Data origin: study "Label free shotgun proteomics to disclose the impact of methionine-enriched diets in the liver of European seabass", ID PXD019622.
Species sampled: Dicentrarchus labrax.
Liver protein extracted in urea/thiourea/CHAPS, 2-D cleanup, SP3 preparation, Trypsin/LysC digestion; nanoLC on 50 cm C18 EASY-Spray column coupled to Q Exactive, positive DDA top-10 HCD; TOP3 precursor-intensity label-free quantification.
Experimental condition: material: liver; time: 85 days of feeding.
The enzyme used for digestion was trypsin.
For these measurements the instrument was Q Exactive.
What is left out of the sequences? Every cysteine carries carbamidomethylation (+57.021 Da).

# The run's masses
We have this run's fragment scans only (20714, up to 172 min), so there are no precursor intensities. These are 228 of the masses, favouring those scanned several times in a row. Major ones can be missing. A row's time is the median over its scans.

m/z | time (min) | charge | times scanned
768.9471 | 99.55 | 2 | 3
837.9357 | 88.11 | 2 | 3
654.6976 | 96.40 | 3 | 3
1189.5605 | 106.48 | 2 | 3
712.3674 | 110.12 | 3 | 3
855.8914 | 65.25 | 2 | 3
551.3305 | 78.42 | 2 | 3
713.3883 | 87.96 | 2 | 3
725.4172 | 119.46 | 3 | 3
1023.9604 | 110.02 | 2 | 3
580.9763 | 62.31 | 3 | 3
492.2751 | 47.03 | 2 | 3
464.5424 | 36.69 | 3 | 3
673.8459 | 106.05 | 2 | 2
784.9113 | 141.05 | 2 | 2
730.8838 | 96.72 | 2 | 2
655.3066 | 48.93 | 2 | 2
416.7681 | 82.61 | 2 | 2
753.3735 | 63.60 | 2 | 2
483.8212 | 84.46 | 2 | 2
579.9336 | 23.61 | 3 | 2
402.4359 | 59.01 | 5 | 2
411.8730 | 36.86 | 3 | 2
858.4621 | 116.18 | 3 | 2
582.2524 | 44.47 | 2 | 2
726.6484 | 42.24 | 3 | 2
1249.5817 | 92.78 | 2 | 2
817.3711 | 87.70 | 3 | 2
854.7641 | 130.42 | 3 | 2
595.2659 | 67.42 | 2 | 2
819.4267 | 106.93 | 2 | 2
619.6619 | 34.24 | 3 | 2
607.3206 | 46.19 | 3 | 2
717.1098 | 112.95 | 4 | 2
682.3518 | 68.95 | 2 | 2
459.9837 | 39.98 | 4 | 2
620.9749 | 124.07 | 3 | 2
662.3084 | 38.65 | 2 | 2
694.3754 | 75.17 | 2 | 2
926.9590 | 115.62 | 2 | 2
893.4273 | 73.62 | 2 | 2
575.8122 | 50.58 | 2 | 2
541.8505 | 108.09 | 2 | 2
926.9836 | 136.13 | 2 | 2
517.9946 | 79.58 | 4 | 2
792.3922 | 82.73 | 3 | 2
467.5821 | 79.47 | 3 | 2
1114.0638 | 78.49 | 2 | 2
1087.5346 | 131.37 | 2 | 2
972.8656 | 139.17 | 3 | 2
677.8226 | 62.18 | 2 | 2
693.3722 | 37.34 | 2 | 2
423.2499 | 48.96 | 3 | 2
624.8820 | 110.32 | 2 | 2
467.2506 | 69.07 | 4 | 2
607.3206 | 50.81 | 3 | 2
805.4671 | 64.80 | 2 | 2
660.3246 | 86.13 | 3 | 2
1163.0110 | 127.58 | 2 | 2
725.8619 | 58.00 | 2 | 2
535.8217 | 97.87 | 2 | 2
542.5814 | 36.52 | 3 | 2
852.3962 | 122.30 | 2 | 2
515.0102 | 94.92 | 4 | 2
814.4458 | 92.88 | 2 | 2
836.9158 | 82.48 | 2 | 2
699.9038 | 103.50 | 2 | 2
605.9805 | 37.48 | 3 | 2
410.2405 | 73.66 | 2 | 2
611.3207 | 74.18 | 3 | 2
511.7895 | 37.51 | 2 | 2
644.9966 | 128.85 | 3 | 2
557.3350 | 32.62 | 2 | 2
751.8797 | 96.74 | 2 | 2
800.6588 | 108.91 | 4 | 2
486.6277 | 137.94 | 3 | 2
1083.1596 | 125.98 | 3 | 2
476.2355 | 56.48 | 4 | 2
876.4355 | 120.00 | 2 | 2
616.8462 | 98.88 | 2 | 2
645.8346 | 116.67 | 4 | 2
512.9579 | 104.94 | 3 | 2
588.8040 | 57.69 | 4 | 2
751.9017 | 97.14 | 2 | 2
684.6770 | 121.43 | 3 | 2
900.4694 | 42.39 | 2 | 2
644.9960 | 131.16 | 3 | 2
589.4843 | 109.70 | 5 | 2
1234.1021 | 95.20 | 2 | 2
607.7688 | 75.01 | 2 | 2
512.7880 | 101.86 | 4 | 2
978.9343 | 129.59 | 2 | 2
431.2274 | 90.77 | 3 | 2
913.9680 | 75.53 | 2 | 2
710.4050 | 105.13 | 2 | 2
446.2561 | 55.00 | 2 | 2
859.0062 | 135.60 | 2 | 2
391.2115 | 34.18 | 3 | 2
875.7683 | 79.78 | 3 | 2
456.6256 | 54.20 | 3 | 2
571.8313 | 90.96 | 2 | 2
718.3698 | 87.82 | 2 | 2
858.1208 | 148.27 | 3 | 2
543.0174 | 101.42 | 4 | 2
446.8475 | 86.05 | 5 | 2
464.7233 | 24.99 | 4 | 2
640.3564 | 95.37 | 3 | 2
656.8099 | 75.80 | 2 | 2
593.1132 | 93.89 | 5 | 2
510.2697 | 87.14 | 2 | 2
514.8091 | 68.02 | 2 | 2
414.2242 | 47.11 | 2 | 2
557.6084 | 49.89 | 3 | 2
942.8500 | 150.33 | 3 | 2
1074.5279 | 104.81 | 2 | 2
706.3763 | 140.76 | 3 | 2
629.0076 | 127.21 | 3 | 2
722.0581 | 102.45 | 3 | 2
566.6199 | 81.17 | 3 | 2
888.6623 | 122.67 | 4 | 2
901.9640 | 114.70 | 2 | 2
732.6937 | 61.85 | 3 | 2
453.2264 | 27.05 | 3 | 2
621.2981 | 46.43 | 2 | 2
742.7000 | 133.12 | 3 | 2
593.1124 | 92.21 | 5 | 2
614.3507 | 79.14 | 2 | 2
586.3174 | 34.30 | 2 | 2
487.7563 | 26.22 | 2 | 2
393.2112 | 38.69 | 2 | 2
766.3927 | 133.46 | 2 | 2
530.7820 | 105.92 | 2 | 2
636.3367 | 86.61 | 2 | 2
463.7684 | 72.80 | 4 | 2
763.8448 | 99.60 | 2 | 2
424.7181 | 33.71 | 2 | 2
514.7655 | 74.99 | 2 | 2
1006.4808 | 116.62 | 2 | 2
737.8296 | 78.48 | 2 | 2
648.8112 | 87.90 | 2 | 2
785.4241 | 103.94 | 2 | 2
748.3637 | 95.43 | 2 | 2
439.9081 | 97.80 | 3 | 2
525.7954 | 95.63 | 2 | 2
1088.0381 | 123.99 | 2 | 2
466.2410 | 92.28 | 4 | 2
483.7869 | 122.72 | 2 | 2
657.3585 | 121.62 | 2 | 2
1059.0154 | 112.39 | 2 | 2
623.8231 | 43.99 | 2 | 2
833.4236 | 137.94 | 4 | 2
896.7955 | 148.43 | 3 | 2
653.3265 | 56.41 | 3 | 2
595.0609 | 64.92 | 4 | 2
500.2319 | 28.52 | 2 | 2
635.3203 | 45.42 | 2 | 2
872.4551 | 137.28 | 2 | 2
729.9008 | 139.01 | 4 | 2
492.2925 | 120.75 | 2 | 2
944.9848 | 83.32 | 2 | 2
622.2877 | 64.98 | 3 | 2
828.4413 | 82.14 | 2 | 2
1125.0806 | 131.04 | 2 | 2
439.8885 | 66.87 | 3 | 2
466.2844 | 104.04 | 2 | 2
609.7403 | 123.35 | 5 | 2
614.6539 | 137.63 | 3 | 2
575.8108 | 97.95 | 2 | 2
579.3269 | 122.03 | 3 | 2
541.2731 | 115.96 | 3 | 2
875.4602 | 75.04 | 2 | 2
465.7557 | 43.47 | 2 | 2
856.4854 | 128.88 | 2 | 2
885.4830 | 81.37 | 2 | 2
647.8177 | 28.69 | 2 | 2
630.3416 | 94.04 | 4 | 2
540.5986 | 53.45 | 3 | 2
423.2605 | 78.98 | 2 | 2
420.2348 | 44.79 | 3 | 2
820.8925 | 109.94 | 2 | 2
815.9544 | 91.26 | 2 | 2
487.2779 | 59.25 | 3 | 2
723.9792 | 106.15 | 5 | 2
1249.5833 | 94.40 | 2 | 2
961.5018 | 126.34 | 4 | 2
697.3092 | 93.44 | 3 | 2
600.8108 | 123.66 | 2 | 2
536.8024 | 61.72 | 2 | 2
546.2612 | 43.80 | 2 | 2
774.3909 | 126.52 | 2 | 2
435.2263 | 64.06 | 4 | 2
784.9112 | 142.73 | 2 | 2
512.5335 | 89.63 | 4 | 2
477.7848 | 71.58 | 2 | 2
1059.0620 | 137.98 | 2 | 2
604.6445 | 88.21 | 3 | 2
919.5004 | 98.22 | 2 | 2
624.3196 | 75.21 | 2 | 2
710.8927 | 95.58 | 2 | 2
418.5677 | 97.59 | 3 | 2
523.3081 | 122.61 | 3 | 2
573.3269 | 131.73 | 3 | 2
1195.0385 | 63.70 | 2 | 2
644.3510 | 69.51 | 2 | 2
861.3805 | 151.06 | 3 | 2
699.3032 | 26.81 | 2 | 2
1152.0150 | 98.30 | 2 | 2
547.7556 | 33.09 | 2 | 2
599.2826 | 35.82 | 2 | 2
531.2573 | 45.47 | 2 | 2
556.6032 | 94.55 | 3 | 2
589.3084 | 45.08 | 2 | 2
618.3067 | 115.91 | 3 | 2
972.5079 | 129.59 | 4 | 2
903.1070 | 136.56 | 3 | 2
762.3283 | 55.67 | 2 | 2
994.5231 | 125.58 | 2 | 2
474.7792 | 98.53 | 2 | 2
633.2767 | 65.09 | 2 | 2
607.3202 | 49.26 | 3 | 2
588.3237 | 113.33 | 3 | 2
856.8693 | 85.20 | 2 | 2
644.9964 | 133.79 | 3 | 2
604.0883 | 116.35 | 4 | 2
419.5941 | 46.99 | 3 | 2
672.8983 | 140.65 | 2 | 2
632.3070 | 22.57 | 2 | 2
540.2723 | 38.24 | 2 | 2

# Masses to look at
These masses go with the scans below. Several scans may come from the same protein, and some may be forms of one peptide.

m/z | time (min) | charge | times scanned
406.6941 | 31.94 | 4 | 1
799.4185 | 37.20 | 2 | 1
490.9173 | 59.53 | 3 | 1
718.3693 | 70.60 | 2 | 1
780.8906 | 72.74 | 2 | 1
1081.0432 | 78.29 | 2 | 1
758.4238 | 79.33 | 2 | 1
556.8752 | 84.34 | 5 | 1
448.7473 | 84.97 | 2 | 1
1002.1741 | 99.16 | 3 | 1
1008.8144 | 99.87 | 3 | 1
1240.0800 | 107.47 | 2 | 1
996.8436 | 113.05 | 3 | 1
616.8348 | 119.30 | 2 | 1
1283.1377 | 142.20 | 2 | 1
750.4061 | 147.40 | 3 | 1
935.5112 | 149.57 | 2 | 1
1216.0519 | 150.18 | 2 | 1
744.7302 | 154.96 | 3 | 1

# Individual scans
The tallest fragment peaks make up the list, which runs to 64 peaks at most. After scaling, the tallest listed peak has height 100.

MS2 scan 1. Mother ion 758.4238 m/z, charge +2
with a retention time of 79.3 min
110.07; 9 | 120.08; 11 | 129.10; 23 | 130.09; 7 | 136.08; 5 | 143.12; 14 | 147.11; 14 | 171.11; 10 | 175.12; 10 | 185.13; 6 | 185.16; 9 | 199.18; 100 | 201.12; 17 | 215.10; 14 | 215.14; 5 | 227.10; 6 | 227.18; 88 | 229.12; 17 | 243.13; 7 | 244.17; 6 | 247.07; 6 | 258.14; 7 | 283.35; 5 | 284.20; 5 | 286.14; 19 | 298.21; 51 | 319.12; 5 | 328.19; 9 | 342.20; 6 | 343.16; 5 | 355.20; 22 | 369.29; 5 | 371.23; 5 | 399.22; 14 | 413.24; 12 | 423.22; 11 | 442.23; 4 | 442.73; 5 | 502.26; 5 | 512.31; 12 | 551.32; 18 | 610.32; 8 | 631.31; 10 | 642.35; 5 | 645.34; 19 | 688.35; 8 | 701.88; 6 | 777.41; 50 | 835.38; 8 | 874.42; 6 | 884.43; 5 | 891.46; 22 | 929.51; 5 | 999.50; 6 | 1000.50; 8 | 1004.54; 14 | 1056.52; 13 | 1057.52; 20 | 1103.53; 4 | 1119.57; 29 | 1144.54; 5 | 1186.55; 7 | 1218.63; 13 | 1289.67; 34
Shortlist:
#1 IIAVDINPEKFEK - 99%
Labelled peaks:
120.08 → Imm-F
129.10 → y1-H2O
130.09 → y1-NH3
143.12 → AV-CO internal
147.11 → y1
171.11 → AV internal
185.13 → IA internal
199.18 → a2
201.12 → DI-CO internal
215.10 → VD internal
227.10 → PE internal
227.18 → b2
229.12 → DI internal
258.14 → y2-H2O
284.20 → IAV internal
286.14 → AVD internal
298.21 → b3
328.19 → VDI internal
343.16 → DIN internal
355.20 → PEK internal
399.22 → IAVD internal
423.22 → y3
442.23 → VDIN internal
502.26 → PEKF internal
512.31 → b5
551.32 → y4
631.31 → PEKFE internal
645.34 → y11++
701.88 → y12++
777.41 → y6
874.42 → y7-NH3
891.46 → y7
1004.54 → y8
1119.57 → y9
1218.63 → y10
1289.67 → y11

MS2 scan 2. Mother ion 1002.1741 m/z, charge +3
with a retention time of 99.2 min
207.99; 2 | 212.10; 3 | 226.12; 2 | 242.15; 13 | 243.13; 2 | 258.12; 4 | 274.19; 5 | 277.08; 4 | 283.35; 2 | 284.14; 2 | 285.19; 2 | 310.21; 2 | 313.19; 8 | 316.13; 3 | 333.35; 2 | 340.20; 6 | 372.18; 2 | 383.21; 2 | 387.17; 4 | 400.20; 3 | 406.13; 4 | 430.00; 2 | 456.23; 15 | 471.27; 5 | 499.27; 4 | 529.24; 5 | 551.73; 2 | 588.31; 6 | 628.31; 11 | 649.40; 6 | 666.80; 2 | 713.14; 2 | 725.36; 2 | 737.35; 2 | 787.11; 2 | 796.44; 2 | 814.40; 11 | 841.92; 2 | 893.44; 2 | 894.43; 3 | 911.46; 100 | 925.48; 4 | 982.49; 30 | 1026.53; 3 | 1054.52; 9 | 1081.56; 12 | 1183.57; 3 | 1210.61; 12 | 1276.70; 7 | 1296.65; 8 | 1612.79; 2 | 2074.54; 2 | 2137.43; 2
Shortlist:
#1 AAVAWEPNKPLVM[Oxidation]EEIEVAPPEANEVR - 99%
Labelled peaks:
212.10 → PN internal
242.15 → b3
243.13 → EI internal
258.12 → AW internal
274.19 → y2
277.08 → M[Oxidation]E internal
285.19 → a4
310.21 → PLV internal
313.19 → b4
316.13 → WE internal
340.20 → PNK internal
372.18 → EEI internal
387.17 → AWE internal
406.13 → M[Oxidation]EE internal
456.23 → y8++
471.27 → a5
499.27 → b5
588.31 → y5
628.31 → b6
649.40 → PNKPLV internal
725.36 → b7
814.40 → y7
893.44 → y8-H2O
894.43 → y8-NH3
911.46 → y8
982.49 → y9
1081.56 → y10
1210.61 → y11
1276.70 → b12

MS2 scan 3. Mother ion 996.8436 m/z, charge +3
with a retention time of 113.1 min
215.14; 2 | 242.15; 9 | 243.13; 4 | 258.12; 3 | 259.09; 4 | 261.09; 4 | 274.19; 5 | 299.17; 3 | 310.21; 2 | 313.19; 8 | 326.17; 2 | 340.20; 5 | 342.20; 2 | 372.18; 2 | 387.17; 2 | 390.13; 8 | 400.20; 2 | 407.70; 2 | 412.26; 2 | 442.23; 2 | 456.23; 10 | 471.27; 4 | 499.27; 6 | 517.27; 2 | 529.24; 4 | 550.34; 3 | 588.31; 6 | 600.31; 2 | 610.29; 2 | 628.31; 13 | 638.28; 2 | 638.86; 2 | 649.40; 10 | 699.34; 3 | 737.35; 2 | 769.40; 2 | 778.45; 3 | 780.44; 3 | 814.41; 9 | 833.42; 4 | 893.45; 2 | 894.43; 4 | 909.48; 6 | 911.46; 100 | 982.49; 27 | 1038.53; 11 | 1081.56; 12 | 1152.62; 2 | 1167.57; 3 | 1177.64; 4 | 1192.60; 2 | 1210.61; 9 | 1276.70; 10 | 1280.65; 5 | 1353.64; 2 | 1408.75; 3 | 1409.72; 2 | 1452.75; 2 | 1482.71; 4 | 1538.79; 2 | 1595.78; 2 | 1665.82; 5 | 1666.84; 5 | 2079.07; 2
Relative to scan 2, the neutral mass is about 15.99 Da lighter. The peaks in common include that scan's y2, y5, y7, y8, y8++, y9, y10 and y11.
Shortlist:
#1 AAVAWEPNKPLVMEEIEVAPPEANEVR - 99%
Labelled peaks:
215.14 → EI-CO internal
242.15 → b3
243.13 → EI internal
258.12 → AW internal
259.09 → EE internal
261.09 → ME internal
274.19 → y2
310.21 → PLV internal
313.19 → b4
340.20 → PNK internal
342.20 → IEV internal
372.18 → EEI internal
387.17 → AWE internal
390.13 → MEE internal
407.70 → y7++
456.23 → y8++
471.27 → a5
499.27 → b5
517.27 → y4
550.34 → PNKPL internal
588.31 → y5
600.31 → a6
610.29 → b6-H2O
628.31 → b6
638.28 → PPEANE internal
638.86 → b12++
649.40 → PNKPLV internal
699.34 → y6-H2O
814.41 → y7
833.42 → b15++
893.45 → y8-H2O
894.43 → y8-NH3
911.46 → y8
982.49 → y9
1081.56 → y10
1177.64 → b11
1192.60 → y11-H2O
1210.61 → y11
1276.70 → b12
1665.82 → b15
1666.84 → b15 M+1

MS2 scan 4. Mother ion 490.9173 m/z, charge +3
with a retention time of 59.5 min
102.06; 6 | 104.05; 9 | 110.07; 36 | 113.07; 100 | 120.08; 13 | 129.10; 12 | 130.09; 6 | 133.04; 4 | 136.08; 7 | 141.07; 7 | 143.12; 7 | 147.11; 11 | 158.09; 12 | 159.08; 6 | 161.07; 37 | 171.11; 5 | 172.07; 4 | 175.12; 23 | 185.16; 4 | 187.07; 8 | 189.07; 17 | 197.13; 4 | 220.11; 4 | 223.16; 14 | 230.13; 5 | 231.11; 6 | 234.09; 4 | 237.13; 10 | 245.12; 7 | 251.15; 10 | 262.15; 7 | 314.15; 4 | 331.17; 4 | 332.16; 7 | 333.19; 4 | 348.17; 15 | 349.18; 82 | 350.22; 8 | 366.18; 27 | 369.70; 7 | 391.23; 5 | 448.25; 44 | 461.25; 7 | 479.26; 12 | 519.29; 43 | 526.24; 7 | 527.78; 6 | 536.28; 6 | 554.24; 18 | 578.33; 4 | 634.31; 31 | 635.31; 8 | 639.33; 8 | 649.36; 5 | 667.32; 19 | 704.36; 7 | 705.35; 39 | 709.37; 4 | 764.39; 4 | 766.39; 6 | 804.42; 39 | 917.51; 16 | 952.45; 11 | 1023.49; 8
Shortlist:
#1 GMEVHIVADAVSSR - 99%
Labelled peaks:
102.06 → Imm-E
104.05 → Imm-M
110.07 → Imm-H
143.12 → VA-CO internal
158.09 → y1-NH3
159.08 → AD-CO internal
161.07 → a2
171.11 → VA internal
175.12 → y1
187.07 → AD internal
189.07 → b2
223.16 → HI-CO internal
237.13 → VH internal
245.12 → y2-NH3
251.15 → HI internal
262.15 → y2
331.17 → y3-H2O
332.16 → y3-NH3
348.17 → EVH-H2O internal
349.18 → y3
350.22 → VHI internal
366.18 → EVH internal
448.25 → y4
479.26 → EVHI internal
519.29 → y5
526.24 → a5
527.78 → y10++
554.24 → b5
634.31 → y6
639.33 → a6
667.32 → b6
705.35 → y7
766.39 → b7
804.42 → y8
917.51 → y9
952.45 → b9
1023.49 → b10

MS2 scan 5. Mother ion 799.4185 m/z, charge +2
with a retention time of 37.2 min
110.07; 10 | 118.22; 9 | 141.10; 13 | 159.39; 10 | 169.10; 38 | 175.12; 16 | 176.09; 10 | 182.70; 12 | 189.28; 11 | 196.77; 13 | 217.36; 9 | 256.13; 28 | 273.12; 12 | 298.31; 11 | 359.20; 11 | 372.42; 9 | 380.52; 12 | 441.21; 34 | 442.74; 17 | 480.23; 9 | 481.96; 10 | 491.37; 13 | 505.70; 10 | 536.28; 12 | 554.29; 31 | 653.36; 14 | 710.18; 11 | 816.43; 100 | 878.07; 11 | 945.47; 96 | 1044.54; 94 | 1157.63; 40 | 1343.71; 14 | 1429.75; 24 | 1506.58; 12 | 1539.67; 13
Shortlist:
#1 PASGQLVEGGVQAQTR - 90%
Labelled peaks:
141.10 → a2
169.10 → b2
175.12 → y1
256.13 → b3
273.12 → SGQ internal
441.21 → b5
536.28 → b6-H2O
554.29 → b6
653.36 → b7
816.43 → y8
945.47 → y9
1044.54 → y10
1157.63 → y11
1429.75 → y14

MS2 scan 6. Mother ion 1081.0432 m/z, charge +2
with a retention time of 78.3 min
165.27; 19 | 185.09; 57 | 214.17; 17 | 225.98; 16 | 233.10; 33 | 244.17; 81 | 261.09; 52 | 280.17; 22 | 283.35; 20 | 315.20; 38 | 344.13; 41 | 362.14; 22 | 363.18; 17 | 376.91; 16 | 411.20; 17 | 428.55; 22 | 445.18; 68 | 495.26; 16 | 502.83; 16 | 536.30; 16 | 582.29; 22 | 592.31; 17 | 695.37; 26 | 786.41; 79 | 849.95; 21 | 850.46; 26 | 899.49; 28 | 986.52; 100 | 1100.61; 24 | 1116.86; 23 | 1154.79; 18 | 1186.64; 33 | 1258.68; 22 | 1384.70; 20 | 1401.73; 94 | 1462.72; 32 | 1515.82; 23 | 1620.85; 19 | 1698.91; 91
Shortlist:
#1 METTPSLGSASISISQQQAPK - 99%
Labelled peaks:
185.09 → PS internal
233.10 → a2
244.17 → y2
261.09 → b2
315.20 → y3
344.13 → b3-H2O
362.14 → b3
445.18 → b4-H2O
786.41 → y7
899.49 → y8
986.52 → y9
1186.64 → y11
1384.70 → y14-NH3
1401.73 → y14
1698.91 → y17

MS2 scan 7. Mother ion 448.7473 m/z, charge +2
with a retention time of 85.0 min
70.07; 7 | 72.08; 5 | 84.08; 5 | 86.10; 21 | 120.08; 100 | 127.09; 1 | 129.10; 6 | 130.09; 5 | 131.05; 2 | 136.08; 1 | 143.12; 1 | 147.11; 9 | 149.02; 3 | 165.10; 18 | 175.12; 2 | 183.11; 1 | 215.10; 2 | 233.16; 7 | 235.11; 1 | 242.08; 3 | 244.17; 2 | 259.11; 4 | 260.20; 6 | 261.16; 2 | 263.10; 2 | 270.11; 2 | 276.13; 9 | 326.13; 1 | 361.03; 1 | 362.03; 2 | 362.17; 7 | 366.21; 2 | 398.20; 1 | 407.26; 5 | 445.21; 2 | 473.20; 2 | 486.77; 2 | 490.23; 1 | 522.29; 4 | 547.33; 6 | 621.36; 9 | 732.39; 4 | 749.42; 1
Shortlist:
#1 FQVDFIK - 99%
Labelled peaks:
72.08 → Imm-V
84.08 → Imm-K-NH3
86.10 → Imm-L/I
120.08 → Imm-F
129.10 → y1-H2O
130.09 → y1-NH3
147.11 → y1
215.10 → VD internal
233.16 → FI-CO internal
235.11 → DF-CO internal
259.11 → b2-NH3
260.20 → y2
261.16 → FI internal
263.10 → DF internal
276.13 → b2
362.17 → VDF internal
366.21 → y6-H2O++
407.26 → y3
473.20 → b4-NH3
490.23 → b4
522.29 → y4
621.36 → y5
732.39 → y6-NH3
749.42 → y6

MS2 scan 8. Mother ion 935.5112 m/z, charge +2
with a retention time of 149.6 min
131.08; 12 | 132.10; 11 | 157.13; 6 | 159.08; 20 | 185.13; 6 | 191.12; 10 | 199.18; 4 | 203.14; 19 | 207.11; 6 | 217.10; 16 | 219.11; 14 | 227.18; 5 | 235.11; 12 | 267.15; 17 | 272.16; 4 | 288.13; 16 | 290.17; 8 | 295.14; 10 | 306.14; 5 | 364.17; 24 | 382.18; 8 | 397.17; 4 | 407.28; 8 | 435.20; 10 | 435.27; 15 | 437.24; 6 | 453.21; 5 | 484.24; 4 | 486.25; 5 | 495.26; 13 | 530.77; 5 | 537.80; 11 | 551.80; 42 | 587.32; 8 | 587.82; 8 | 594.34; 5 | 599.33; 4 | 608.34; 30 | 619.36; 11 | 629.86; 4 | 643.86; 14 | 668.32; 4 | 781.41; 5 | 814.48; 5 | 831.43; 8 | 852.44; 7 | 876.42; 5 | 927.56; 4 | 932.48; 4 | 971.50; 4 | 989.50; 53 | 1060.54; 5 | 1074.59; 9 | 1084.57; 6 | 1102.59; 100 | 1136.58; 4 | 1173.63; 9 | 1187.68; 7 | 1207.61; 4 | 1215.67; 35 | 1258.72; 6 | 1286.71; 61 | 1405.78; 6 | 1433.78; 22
Shortlist:
#1 LLAHPSPDTGLLAFFSAL - 99%
Labelled peaks:
131.08 → TG-CO internal
132.10 → y1
159.08 → TG internal
185.13 → y2-H2O
191.12 → AF-CO internal
199.18 → a2
203.14 → y2
207.11 → FS-CO internal
217.10 → FS-H2O internal
219.11 → AF internal
227.18 → b2
235.11 → FS internal
267.15 → FF-CO internal
272.16 → y3-H2O
288.13 → FSA-H2O internal
290.17 → y3
295.14 → FF internal
306.14 → FSA internal
364.17 → FFS-H2O internal
382.18 → FFS internal
397.17 → PSPD internal
407.28 → a4
435.27 → b4
437.24 → y4
453.21 → AFFS internal
484.24 → PDTGL internal
486.25 → b10-H2O++
495.26 → b10++
551.80 → b11++
599.33 → b12-H2O++
608.34 → b12++
619.36 → b6
643.86 → b13++
831.43 → b8
932.48 → b9
971.50 → b10-H2O
989.50 → b10
1074.59 → a11
1084.57 → b11-H2O
1102.59 → b11
1187.68 → a12
1215.67 → b12
1258.72 → a13
1286.71 → b13
1405.78 → a14
1433.78 → b14

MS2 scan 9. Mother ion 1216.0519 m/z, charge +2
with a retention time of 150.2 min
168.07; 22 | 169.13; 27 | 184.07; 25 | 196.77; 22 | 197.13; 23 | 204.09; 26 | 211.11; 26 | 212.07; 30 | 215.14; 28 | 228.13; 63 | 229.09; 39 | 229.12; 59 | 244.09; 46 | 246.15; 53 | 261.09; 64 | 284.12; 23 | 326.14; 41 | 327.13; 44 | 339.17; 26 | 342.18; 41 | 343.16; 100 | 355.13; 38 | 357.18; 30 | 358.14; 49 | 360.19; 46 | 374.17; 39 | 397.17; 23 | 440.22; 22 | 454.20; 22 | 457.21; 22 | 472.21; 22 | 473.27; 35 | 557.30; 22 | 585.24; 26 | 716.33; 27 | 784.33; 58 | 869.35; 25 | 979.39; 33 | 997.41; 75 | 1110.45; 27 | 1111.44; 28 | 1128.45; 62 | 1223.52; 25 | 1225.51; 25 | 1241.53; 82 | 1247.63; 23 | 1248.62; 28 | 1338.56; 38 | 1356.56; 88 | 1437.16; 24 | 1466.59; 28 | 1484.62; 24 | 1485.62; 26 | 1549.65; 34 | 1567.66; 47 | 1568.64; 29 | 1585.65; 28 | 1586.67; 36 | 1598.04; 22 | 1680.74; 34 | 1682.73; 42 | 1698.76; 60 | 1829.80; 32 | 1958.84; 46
Shortlist:
#1 EENLDMHQMLDQTLMELNNL - 99%
Labelled peaks:
197.13 → TL-H2O internal
215.14 → TL internal
228.13 → y2-H2O
229.09 → NN internal
229.12 → y2-NH3
244.09 → EN internal
246.15 → y2
261.09 → ME internal
339.17 → ENL-H2O internal
342.18 → y3-H2O
343.16 → y3-NH3
355.13 → b3-H2O
357.18 → ENL internal
360.19 → y3
374.17 → LME internal
397.17 → MHQ internal
472.21 → ENLD internal
473.27 → y4
716.33 → y6-NH3
784.33 → b13-H2O++
869.35 → b7
979.39 → b8-H2O
997.41 → b8
1110.45 → b9-H2O
1111.44 → b9-H2O M+1
1128.45 → b9
1223.52 → b10-H2O
1241.53 → b10
1338.56 → b11-H2O
1356.56 → b11
1484.62 → b12
1485.62 → b12 M+1
1567.66 → b13-H2O
1568.64 → b13-NH3
1680.74 → b14-H2O
1698.76 → b14
1829.80 → b15
1958.84 → b16

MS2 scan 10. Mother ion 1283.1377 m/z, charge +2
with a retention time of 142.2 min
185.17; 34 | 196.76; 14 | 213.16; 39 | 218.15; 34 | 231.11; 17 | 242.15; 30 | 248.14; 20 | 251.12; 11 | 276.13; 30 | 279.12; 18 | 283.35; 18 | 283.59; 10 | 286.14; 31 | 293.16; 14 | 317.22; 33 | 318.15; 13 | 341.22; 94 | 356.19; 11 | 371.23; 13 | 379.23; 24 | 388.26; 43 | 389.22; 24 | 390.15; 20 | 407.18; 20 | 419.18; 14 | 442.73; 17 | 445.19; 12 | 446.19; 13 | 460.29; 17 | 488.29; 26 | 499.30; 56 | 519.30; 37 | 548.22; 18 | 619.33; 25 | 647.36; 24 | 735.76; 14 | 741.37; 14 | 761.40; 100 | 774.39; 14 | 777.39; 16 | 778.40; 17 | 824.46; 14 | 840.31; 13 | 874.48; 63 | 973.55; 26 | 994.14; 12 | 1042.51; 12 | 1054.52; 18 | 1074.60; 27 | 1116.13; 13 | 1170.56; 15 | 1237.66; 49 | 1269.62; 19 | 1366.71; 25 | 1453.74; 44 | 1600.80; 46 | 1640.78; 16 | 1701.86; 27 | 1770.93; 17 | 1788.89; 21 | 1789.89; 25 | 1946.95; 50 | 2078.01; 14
Shortlist:
#1 VLQFMGTSTFSEYTVINQMAVAK - 99%
Labelled peaks:
185.17 → a2
213.16 → b2
218.15 → y2
242.15 → LQ internal
248.14 → QF-CO internal
251.12 → FM-CO internal
276.13 → QF internal
279.12 → FM internal
317.22 → y3
341.22 → b3
356.19 → INQ internal
371.23 → y4-NH3
388.26 → y4
389.22 → LQF internal
407.18 → QFM internal
445.19 → NQMA internal
460.29 → a4
488.29 → b4
519.30 → y5
619.33 → b5
647.36 → y6
761.40 → y7
777.39 → b7
874.48 → y8
973.55 → y9
1074.60 → y10
1237.66 → y11
1366.71 → y12
1453.74 → y13
1600.80 → y14
1701.86 → y15
1788.89 → y16
1789.89 → y16 M+1
1946.95 → y18
2078.01 → y19

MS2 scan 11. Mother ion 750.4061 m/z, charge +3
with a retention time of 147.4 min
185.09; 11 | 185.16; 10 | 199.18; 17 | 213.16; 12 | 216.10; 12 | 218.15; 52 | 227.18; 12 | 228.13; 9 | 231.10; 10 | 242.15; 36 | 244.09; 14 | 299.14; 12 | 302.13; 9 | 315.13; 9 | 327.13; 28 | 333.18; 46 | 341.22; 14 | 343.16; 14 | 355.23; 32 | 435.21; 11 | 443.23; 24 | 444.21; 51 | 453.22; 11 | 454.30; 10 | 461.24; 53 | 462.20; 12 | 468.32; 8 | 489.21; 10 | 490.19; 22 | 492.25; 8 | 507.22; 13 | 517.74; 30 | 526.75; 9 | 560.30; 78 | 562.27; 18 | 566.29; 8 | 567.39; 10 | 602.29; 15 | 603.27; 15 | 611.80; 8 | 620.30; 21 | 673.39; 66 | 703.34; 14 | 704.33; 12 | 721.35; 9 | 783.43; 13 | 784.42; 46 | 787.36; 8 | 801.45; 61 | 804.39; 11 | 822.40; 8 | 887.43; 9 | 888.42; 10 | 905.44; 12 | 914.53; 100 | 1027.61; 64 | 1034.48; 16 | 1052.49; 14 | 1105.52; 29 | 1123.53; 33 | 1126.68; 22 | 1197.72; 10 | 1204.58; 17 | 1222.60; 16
Shortlist:
#1 QSGAYLTTTEAVLLQLVQDAK - 99%
Labelled peaks:
185.16 → VL-CO internal
199.18 → LL-CO internal
213.16 → VL internal
216.10 → b2
218.15 → y2
227.18 → LL internal
228.13 → VQ internal
231.10 → TE internal
242.15 → LQ internal
244.09 → QD internal
302.13 → TEA internal
315.13 → QDA internal
327.13 → b4-NH3
333.18 → y3
341.22 → QLV internal
343.16 → VQD internal
355.23 → LLQ internal
443.23 → y4-H2O
444.21 → y4-NH3
454.30 → VLLQ internal
461.24 → y4
468.32 → LLQL internal
489.21 → b5-H2O
490.19 → b5-NH3
507.22 → b5
560.30 → y5
602.29 → b6-H2O
603.27 → b6-NH3
620.30 → b6
673.39 → y6
703.34 → b7-H2O
704.33 → b7-NH3
721.35 → b7
783.43 → y7-H2O
784.42 → y7-NH3
801.45 → y7
804.39 → b8-H2O
822.40 → b8
905.44 → b9-H2O
914.53 → y8
1027.61 → y9
1034.48 → b10-H2O
1052.49 → b10
1105.52 → b11-H2O
1123.53 → b11
1126.68 → y10
1197.72 → y11
1204.58 → b12-H2O
1222.60 → b12

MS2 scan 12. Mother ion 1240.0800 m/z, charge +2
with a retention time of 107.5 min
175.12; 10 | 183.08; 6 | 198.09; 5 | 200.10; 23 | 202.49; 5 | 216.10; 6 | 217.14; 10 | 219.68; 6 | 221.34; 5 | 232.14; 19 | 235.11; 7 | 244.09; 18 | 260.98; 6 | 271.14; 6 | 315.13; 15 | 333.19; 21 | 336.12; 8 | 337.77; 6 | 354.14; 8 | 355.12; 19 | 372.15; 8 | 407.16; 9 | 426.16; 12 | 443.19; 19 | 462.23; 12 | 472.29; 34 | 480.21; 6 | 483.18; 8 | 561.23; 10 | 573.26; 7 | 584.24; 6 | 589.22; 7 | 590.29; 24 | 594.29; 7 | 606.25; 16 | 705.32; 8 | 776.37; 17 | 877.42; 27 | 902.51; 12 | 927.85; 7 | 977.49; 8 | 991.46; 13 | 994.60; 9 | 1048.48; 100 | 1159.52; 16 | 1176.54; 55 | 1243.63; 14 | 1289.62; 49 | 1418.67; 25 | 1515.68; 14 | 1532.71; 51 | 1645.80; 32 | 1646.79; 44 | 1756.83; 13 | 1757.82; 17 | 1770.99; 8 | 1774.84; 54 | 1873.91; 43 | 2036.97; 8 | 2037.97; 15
Shortlist:
#1 GDAQAYVELNELQGNTWQETGR - 99%
Labelled peaks:
175.12 → y1
200.10 → AQ internal
216.10 → a3
232.14 → y2
235.11 → AY internal
244.09 → b3
271.14 → AQA internal
315.13 → DAQ internal
333.19 → y3
354.14 → b4-H2O
355.12 → b4-NH3
372.15 → b4
426.16 → b5-NH3
443.19 → b5
462.23 → y4
573.26 → y5-NH3
589.22 → b6-NH3
590.29 → y5
606.25 → b6
705.32 → b7
776.37 → y6
877.42 → y7
991.46 → y8
1048.48 → y9
1159.52 → y10-NH3
1176.54 → y10
1289.62 → y11
1418.67 → y12
1515.68 → y13-NH3
1532.71 → y13
1645.80 → y14
1646.79 → y14 M+1
1756.83 → y15-H2O
1757.82 → y15-NH3
1774.84 → y15
1873.91 → y16
2036.97 → y17
2037.97 → y17 M+1

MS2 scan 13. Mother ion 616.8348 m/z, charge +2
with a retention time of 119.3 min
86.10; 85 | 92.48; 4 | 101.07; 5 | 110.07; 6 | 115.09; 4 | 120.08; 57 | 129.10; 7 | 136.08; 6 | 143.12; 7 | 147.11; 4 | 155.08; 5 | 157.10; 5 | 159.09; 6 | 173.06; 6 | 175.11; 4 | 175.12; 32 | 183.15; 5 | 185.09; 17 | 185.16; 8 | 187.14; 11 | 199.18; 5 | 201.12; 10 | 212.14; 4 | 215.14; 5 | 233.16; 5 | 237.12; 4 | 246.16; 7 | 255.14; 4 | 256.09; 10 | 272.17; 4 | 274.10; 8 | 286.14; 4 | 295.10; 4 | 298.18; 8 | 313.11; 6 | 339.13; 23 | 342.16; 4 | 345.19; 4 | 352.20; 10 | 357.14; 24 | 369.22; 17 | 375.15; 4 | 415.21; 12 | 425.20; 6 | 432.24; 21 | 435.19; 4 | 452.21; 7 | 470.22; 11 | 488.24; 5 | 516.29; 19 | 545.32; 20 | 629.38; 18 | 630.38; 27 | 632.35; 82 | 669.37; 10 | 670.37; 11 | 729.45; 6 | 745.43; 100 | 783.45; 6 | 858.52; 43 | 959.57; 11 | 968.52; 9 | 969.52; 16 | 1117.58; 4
Shortlist:
#1 GDTTLLSIWAR - 99%
Labelled peaks:
86.10 → Imm-L/I
159.09 → Imm-W
173.06 → b2
175.12 → y1
187.14 → TL-CO internal
201.12 → LS internal
215.14 → TL internal
246.16 → y2
256.09 → b3-H2O
274.10 → b3
357.14 → b4-H2O
375.15 → b4
415.21 → y3-NH3
432.24 → y3
470.22 → b5-H2O
488.24 → b5
545.32 → y4
632.35 → y5
745.43 → y6
858.52 → y7
959.57 → y8

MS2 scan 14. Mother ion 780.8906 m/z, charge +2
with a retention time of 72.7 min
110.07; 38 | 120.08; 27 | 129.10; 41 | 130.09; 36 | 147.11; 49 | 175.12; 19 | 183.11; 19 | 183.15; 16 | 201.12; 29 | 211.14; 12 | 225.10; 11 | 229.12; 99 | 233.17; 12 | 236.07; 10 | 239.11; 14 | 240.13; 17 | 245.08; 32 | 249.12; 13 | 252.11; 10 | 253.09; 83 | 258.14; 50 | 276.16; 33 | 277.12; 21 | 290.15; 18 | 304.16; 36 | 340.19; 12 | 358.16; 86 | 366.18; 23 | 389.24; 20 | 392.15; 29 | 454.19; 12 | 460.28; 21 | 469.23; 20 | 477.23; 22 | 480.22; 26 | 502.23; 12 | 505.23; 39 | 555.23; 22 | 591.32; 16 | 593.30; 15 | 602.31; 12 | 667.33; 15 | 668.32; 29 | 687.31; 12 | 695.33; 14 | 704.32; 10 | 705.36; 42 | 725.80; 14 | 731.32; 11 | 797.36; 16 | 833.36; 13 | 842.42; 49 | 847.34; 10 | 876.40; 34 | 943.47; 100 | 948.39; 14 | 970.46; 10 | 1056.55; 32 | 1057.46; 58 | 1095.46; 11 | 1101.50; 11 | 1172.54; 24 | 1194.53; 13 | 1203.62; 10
Shortlist:
#1 LDEFITHNMALEK - 99%
Labelled peaks:
110.07 → Imm-H
120.08 → Imm-F
129.10 → y1-H2O
130.09 → y1-NH3
147.11 → y1
201.12 → a2
229.12 → b2
239.11 → TH internal
245.08 → DE internal
249.12 → EF-CO internal
252.11 → HN internal
258.14 → y2-H2O
276.16 → y2
277.12 → EF internal
358.16 → b3
389.24 → y3
392.15 → DEF internal
454.19 → HNMA internal
460.28 → y4
477.23 → a4
505.23 → b4
591.32 → y5
593.30 → y10-H2O++
602.31 → y10++
705.36 → y6
842.42 → y7
943.47 → y8
970.46 → b8
1056.55 → y9
1101.50 → b9
1172.54 → b10
1203.62 → y10

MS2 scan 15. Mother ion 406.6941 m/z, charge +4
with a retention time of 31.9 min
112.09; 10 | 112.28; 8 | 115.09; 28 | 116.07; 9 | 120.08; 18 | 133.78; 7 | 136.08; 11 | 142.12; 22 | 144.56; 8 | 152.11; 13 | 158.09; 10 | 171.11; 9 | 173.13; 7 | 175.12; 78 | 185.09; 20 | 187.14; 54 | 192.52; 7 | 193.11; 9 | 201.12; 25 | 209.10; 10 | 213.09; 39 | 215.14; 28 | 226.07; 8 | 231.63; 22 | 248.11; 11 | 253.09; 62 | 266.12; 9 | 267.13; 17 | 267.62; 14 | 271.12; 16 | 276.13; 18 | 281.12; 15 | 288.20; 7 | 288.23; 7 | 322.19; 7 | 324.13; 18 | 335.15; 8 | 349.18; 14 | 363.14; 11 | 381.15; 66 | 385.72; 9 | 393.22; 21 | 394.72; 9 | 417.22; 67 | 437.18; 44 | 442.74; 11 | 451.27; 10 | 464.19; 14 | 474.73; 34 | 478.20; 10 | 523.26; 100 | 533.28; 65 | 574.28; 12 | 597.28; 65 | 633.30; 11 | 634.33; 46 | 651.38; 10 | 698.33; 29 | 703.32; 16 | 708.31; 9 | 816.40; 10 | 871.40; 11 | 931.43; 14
Shortlist:
#1 GAHDPTPDLEEMRR - 99%
Labelled peaks:
112.09 → Imm-R-NH3
158.09 → y1-NH3
175.12 → y1
231.63 → y3++
248.11 → b3-H2O
266.12 → b3
281.12 → b6-H2O++
324.13 → AHD internal
349.18 → y8+++
363.14 → b4-H2O
381.15 → b4
417.22 → y6++
474.73 → y7++
478.20 → b5
523.26 → y8++
574.28 → y4-NH3
703.32 → y5-NH3
816.40 → y6-NH3
931.43 → y7-NH3

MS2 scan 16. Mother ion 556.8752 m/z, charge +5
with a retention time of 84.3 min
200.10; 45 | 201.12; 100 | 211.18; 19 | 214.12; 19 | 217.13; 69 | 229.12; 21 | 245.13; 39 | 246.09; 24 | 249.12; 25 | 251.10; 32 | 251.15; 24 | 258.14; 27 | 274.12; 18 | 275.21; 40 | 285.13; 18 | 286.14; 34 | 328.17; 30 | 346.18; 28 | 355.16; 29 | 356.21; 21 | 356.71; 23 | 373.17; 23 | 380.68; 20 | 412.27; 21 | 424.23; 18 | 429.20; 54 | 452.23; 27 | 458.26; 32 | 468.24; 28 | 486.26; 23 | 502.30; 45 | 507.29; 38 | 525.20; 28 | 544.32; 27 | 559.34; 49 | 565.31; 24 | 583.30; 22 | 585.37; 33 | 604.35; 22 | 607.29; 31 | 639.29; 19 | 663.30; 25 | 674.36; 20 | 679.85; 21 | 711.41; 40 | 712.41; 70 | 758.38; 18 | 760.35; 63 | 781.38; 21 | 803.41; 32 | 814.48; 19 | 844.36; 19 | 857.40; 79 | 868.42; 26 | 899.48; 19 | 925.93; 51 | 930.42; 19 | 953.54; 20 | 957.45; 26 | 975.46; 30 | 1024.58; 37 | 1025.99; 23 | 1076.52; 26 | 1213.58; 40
Shortlist:
#1 SLDGIPFTVDASNHIHCIEDFHKK - 99%
Labelled peaks:
201.12 → b2
275.21 → y2
286.14 → LDG internal
328.17 → PFT-H2O internal
346.18 → PFT internal
355.16 → b4-H2O
373.17 → b4
412.27 → y3
452.23 → SNHI internal
458.26 → a5
468.24 → b5-H2O
486.26 → b5
559.34 → y4
583.30 → b6
607.29 → y9++
674.36 → y5
803.41 → y6
868.42 → y14++
925.93 → y15++
975.46 → y16++
1025.99 → y17++
1076.52 → y8
1213.58 → y9

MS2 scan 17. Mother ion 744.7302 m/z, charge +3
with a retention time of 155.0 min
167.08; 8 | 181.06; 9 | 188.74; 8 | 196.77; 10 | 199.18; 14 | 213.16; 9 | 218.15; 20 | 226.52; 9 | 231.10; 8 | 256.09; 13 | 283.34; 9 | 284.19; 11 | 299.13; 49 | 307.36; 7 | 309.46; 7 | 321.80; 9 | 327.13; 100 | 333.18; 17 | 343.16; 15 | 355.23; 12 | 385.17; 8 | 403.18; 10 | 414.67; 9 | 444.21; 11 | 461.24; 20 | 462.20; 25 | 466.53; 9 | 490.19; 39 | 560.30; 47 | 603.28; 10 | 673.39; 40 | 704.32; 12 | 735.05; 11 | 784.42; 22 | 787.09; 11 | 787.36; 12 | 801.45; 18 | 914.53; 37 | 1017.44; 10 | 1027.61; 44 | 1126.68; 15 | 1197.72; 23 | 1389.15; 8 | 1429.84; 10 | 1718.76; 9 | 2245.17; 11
Relative to scan 11, this peptide measures about 17.03 Da lighter. Shared peaks include scan 11's y4, y5, y6, y7, y8, y9, y10 and y11. Shifted by that mass: that scan's b5 to 490.19, b6 to 603.28, b7 to 704.32.
Shortlist:
#1 [Gln->pyro-Glu]-QSGAYLTTTEAVLLQLVQDAK - 99%
Labelled peaks:
181.06 → b2-H2O
213.16 → VL internal
218.15 → y2
231.10 → TE internal
256.09 → b3
284.19 → AVL internal
299.13 → a4
327.13 → b4
333.18 → y3
343.16 → VQD internal
355.23 → LLQ internal
403.18 → TTEA internal
444.21 → y4-NH3
461.24 → y4
462.20 → a5
490.19 → b5
560.30 → y5
603.28 → b6
673.39 → y6
704.32 → b7
784.42 → y7-NH3
787.36 → b8-H2O
801.45 → y7
914.53 → y8
1017.44 → b10-H2O
1027.61 → y9
1126.68 → y10
1197.72 → y11

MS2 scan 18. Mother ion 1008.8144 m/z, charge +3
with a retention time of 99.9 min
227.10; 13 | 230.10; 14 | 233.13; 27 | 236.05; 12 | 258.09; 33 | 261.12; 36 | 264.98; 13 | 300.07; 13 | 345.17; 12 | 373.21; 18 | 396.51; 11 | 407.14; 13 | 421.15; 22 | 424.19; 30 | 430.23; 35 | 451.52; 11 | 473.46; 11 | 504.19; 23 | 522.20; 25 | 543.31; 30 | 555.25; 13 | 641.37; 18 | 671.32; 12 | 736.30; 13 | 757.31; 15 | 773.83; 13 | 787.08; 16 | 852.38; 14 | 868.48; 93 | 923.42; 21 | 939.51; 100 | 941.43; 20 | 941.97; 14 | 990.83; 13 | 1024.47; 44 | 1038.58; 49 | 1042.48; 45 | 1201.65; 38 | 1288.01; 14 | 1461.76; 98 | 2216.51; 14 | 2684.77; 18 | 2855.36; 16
Shortlist:
#1 ETTSHNSLATPCYTPYYVAPEVLGPEK - 90%
Labelled peaks:
227.10 → PE internal
230.10 → PC-CO internal
233.13 → PY-CO internal
258.09 → PC internal
261.12 → PY internal
373.21 → y3
421.15 → PCY internal
424.19 → PYY internal
430.23 → y4
522.20 → TPCY internal
543.31 → y5
757.31 → b7
773.83 → b14-NH3++
852.38 → b8-H2O
868.48 → y8
923.42 → b9-H2O
939.51 → y9
941.43 → b9
1024.47 → b10-H2O
1038.58 → y10
1042.48 → b10
1201.65 → y11
1461.76 → y13

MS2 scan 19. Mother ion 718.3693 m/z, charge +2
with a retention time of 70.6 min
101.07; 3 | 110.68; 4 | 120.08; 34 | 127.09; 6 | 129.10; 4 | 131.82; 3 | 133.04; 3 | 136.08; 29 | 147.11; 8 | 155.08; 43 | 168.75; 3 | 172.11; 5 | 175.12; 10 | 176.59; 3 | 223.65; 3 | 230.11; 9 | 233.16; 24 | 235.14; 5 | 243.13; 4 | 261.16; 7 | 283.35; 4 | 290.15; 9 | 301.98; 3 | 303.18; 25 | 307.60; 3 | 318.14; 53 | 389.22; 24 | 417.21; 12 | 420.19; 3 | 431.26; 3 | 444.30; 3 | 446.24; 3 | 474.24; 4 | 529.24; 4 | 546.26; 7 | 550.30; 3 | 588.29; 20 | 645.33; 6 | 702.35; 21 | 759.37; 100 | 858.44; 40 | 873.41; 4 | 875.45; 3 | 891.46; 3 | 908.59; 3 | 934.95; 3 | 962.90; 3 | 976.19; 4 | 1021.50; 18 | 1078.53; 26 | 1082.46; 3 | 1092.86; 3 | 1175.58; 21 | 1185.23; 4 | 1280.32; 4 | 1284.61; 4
Shortlist:
#1 FLPGYVGGVQDGAR - 99%
Labelled peaks:
101.07 → Imm-Q
120.08 → Imm-F
127.09 → PG-CO internal
136.08 → Imm-Y
155.08 → PG internal
175.12 → y1
233.16 → a2
261.16 → b2
303.18 → y3
318.14 → PGY internal
417.21 → PGYV internal
474.24 → PGYVG internal
529.24 → y5-NH3
546.26 → y5
588.29 → y12++
645.33 → y6
702.35 → y7
759.37 → y8
858.44 → y9
1021.50 → y10
1078.53 → y11
1175.58 → y12

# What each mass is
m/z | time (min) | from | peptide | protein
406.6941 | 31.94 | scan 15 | GAHDPTPDLEEMRR | GLUT-2
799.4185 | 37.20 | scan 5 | PASGQLVEGGVQAQTR | 2-iminobutanoate/2-iminopropanoate deaminase (A0A8C4DVH9)
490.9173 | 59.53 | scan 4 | GMEVHIVADAVSSR | Isochorismatase domain containing 2 (A0A8C4DFE2)
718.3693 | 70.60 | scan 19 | FLPGYVGGVQDGAR | dhcr7
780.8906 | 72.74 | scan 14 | LDEFITHNMALEK | Enoyl reductase (ER) domain-containing protein (A0A8P4K828)
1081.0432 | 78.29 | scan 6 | METTPSLGSASISISQQQAPK | lpp
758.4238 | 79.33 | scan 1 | IIAVDINPEKFEK | Enoyl reductase (ER) domain-containing protein (A0A8P4K828)
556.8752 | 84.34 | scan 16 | SLDGIPFTVDASNHIHCIEDFHKK | lpp
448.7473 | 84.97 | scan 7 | FQVDFIK | lgals3a
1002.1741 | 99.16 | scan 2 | AAVAWEPNKPLVM[Oxidation]EEIEVAPPEANEVR | Enoyl reductase (ER) domain-containing protein (A0A8P4K828)
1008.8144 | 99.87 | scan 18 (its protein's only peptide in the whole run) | ETTSHNSLATPCYTPYYVAPEVLGPEK | mapkapk2a (rests on one peptide)
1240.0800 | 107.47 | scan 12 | GDAQAYVELNELQGNTWQETGR | Anion exchange protein (A0A8C4H0F3)
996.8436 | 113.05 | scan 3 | AAVAWEPNKPLVMEEIEVAPPEANEVR | Enoyl reductase (ER) domain-containing protein (A0A8P4K828)
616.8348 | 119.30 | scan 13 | GDTTLLSIWAR | dhcr7
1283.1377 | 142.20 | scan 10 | VLQFMGTSTFSEYTVINQMAVAK | Enoyl reductase (ER) domain-containing protein (A0A8P4K828)
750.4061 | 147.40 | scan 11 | QSGAYLTTTEAVLLQLVQDAK | Isochorismatase domain containing 2 (A0A8C4DFE2)
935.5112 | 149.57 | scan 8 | LLAHPSPDTGLLAFFSAL | Isochorismatase domain containing 2 (A0A8C4DFE2)
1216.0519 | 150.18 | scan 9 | EENLDMHQMLDQTLMELNNL | tpm1
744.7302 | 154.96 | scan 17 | [Gln->pyro-Glu]-QSGAYLTTTEAVLLQLVQDAK | Isochorismatase domain containing 2 (A0A8C4DFE2)

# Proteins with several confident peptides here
- Scans 1, 2, 3, 10 and 14: 4 peptides of Enoyl reductase (ER) domain-containing protein (LOC127357745, A0A8P4K828). These scans cover residues 12-38, 139-161, 221-233 and 343-355 of its 378 residues.
- Scans 4, 8, 11 and 17: 3 peptides of Isochorismatase domain containing 2 (A0A8C4DFE2). These scans cover residues 143-156, 170-190 and 200-217 of its 217 residues.
- Scans 6 and 16: 2 peptides of LIM domain containing preferred translocation partner in lipoma (lpp, A0A8C4HKB3). These scans cover residues 18-38 and 464-487 of its 568 residues.
- Scans 13 and 19: 2 peptides of 7-dehydrocholesterol reductase (dhcr7, A0A8C4EA42). These scans cover residues 80-90 and 123-136 of its 477 residues.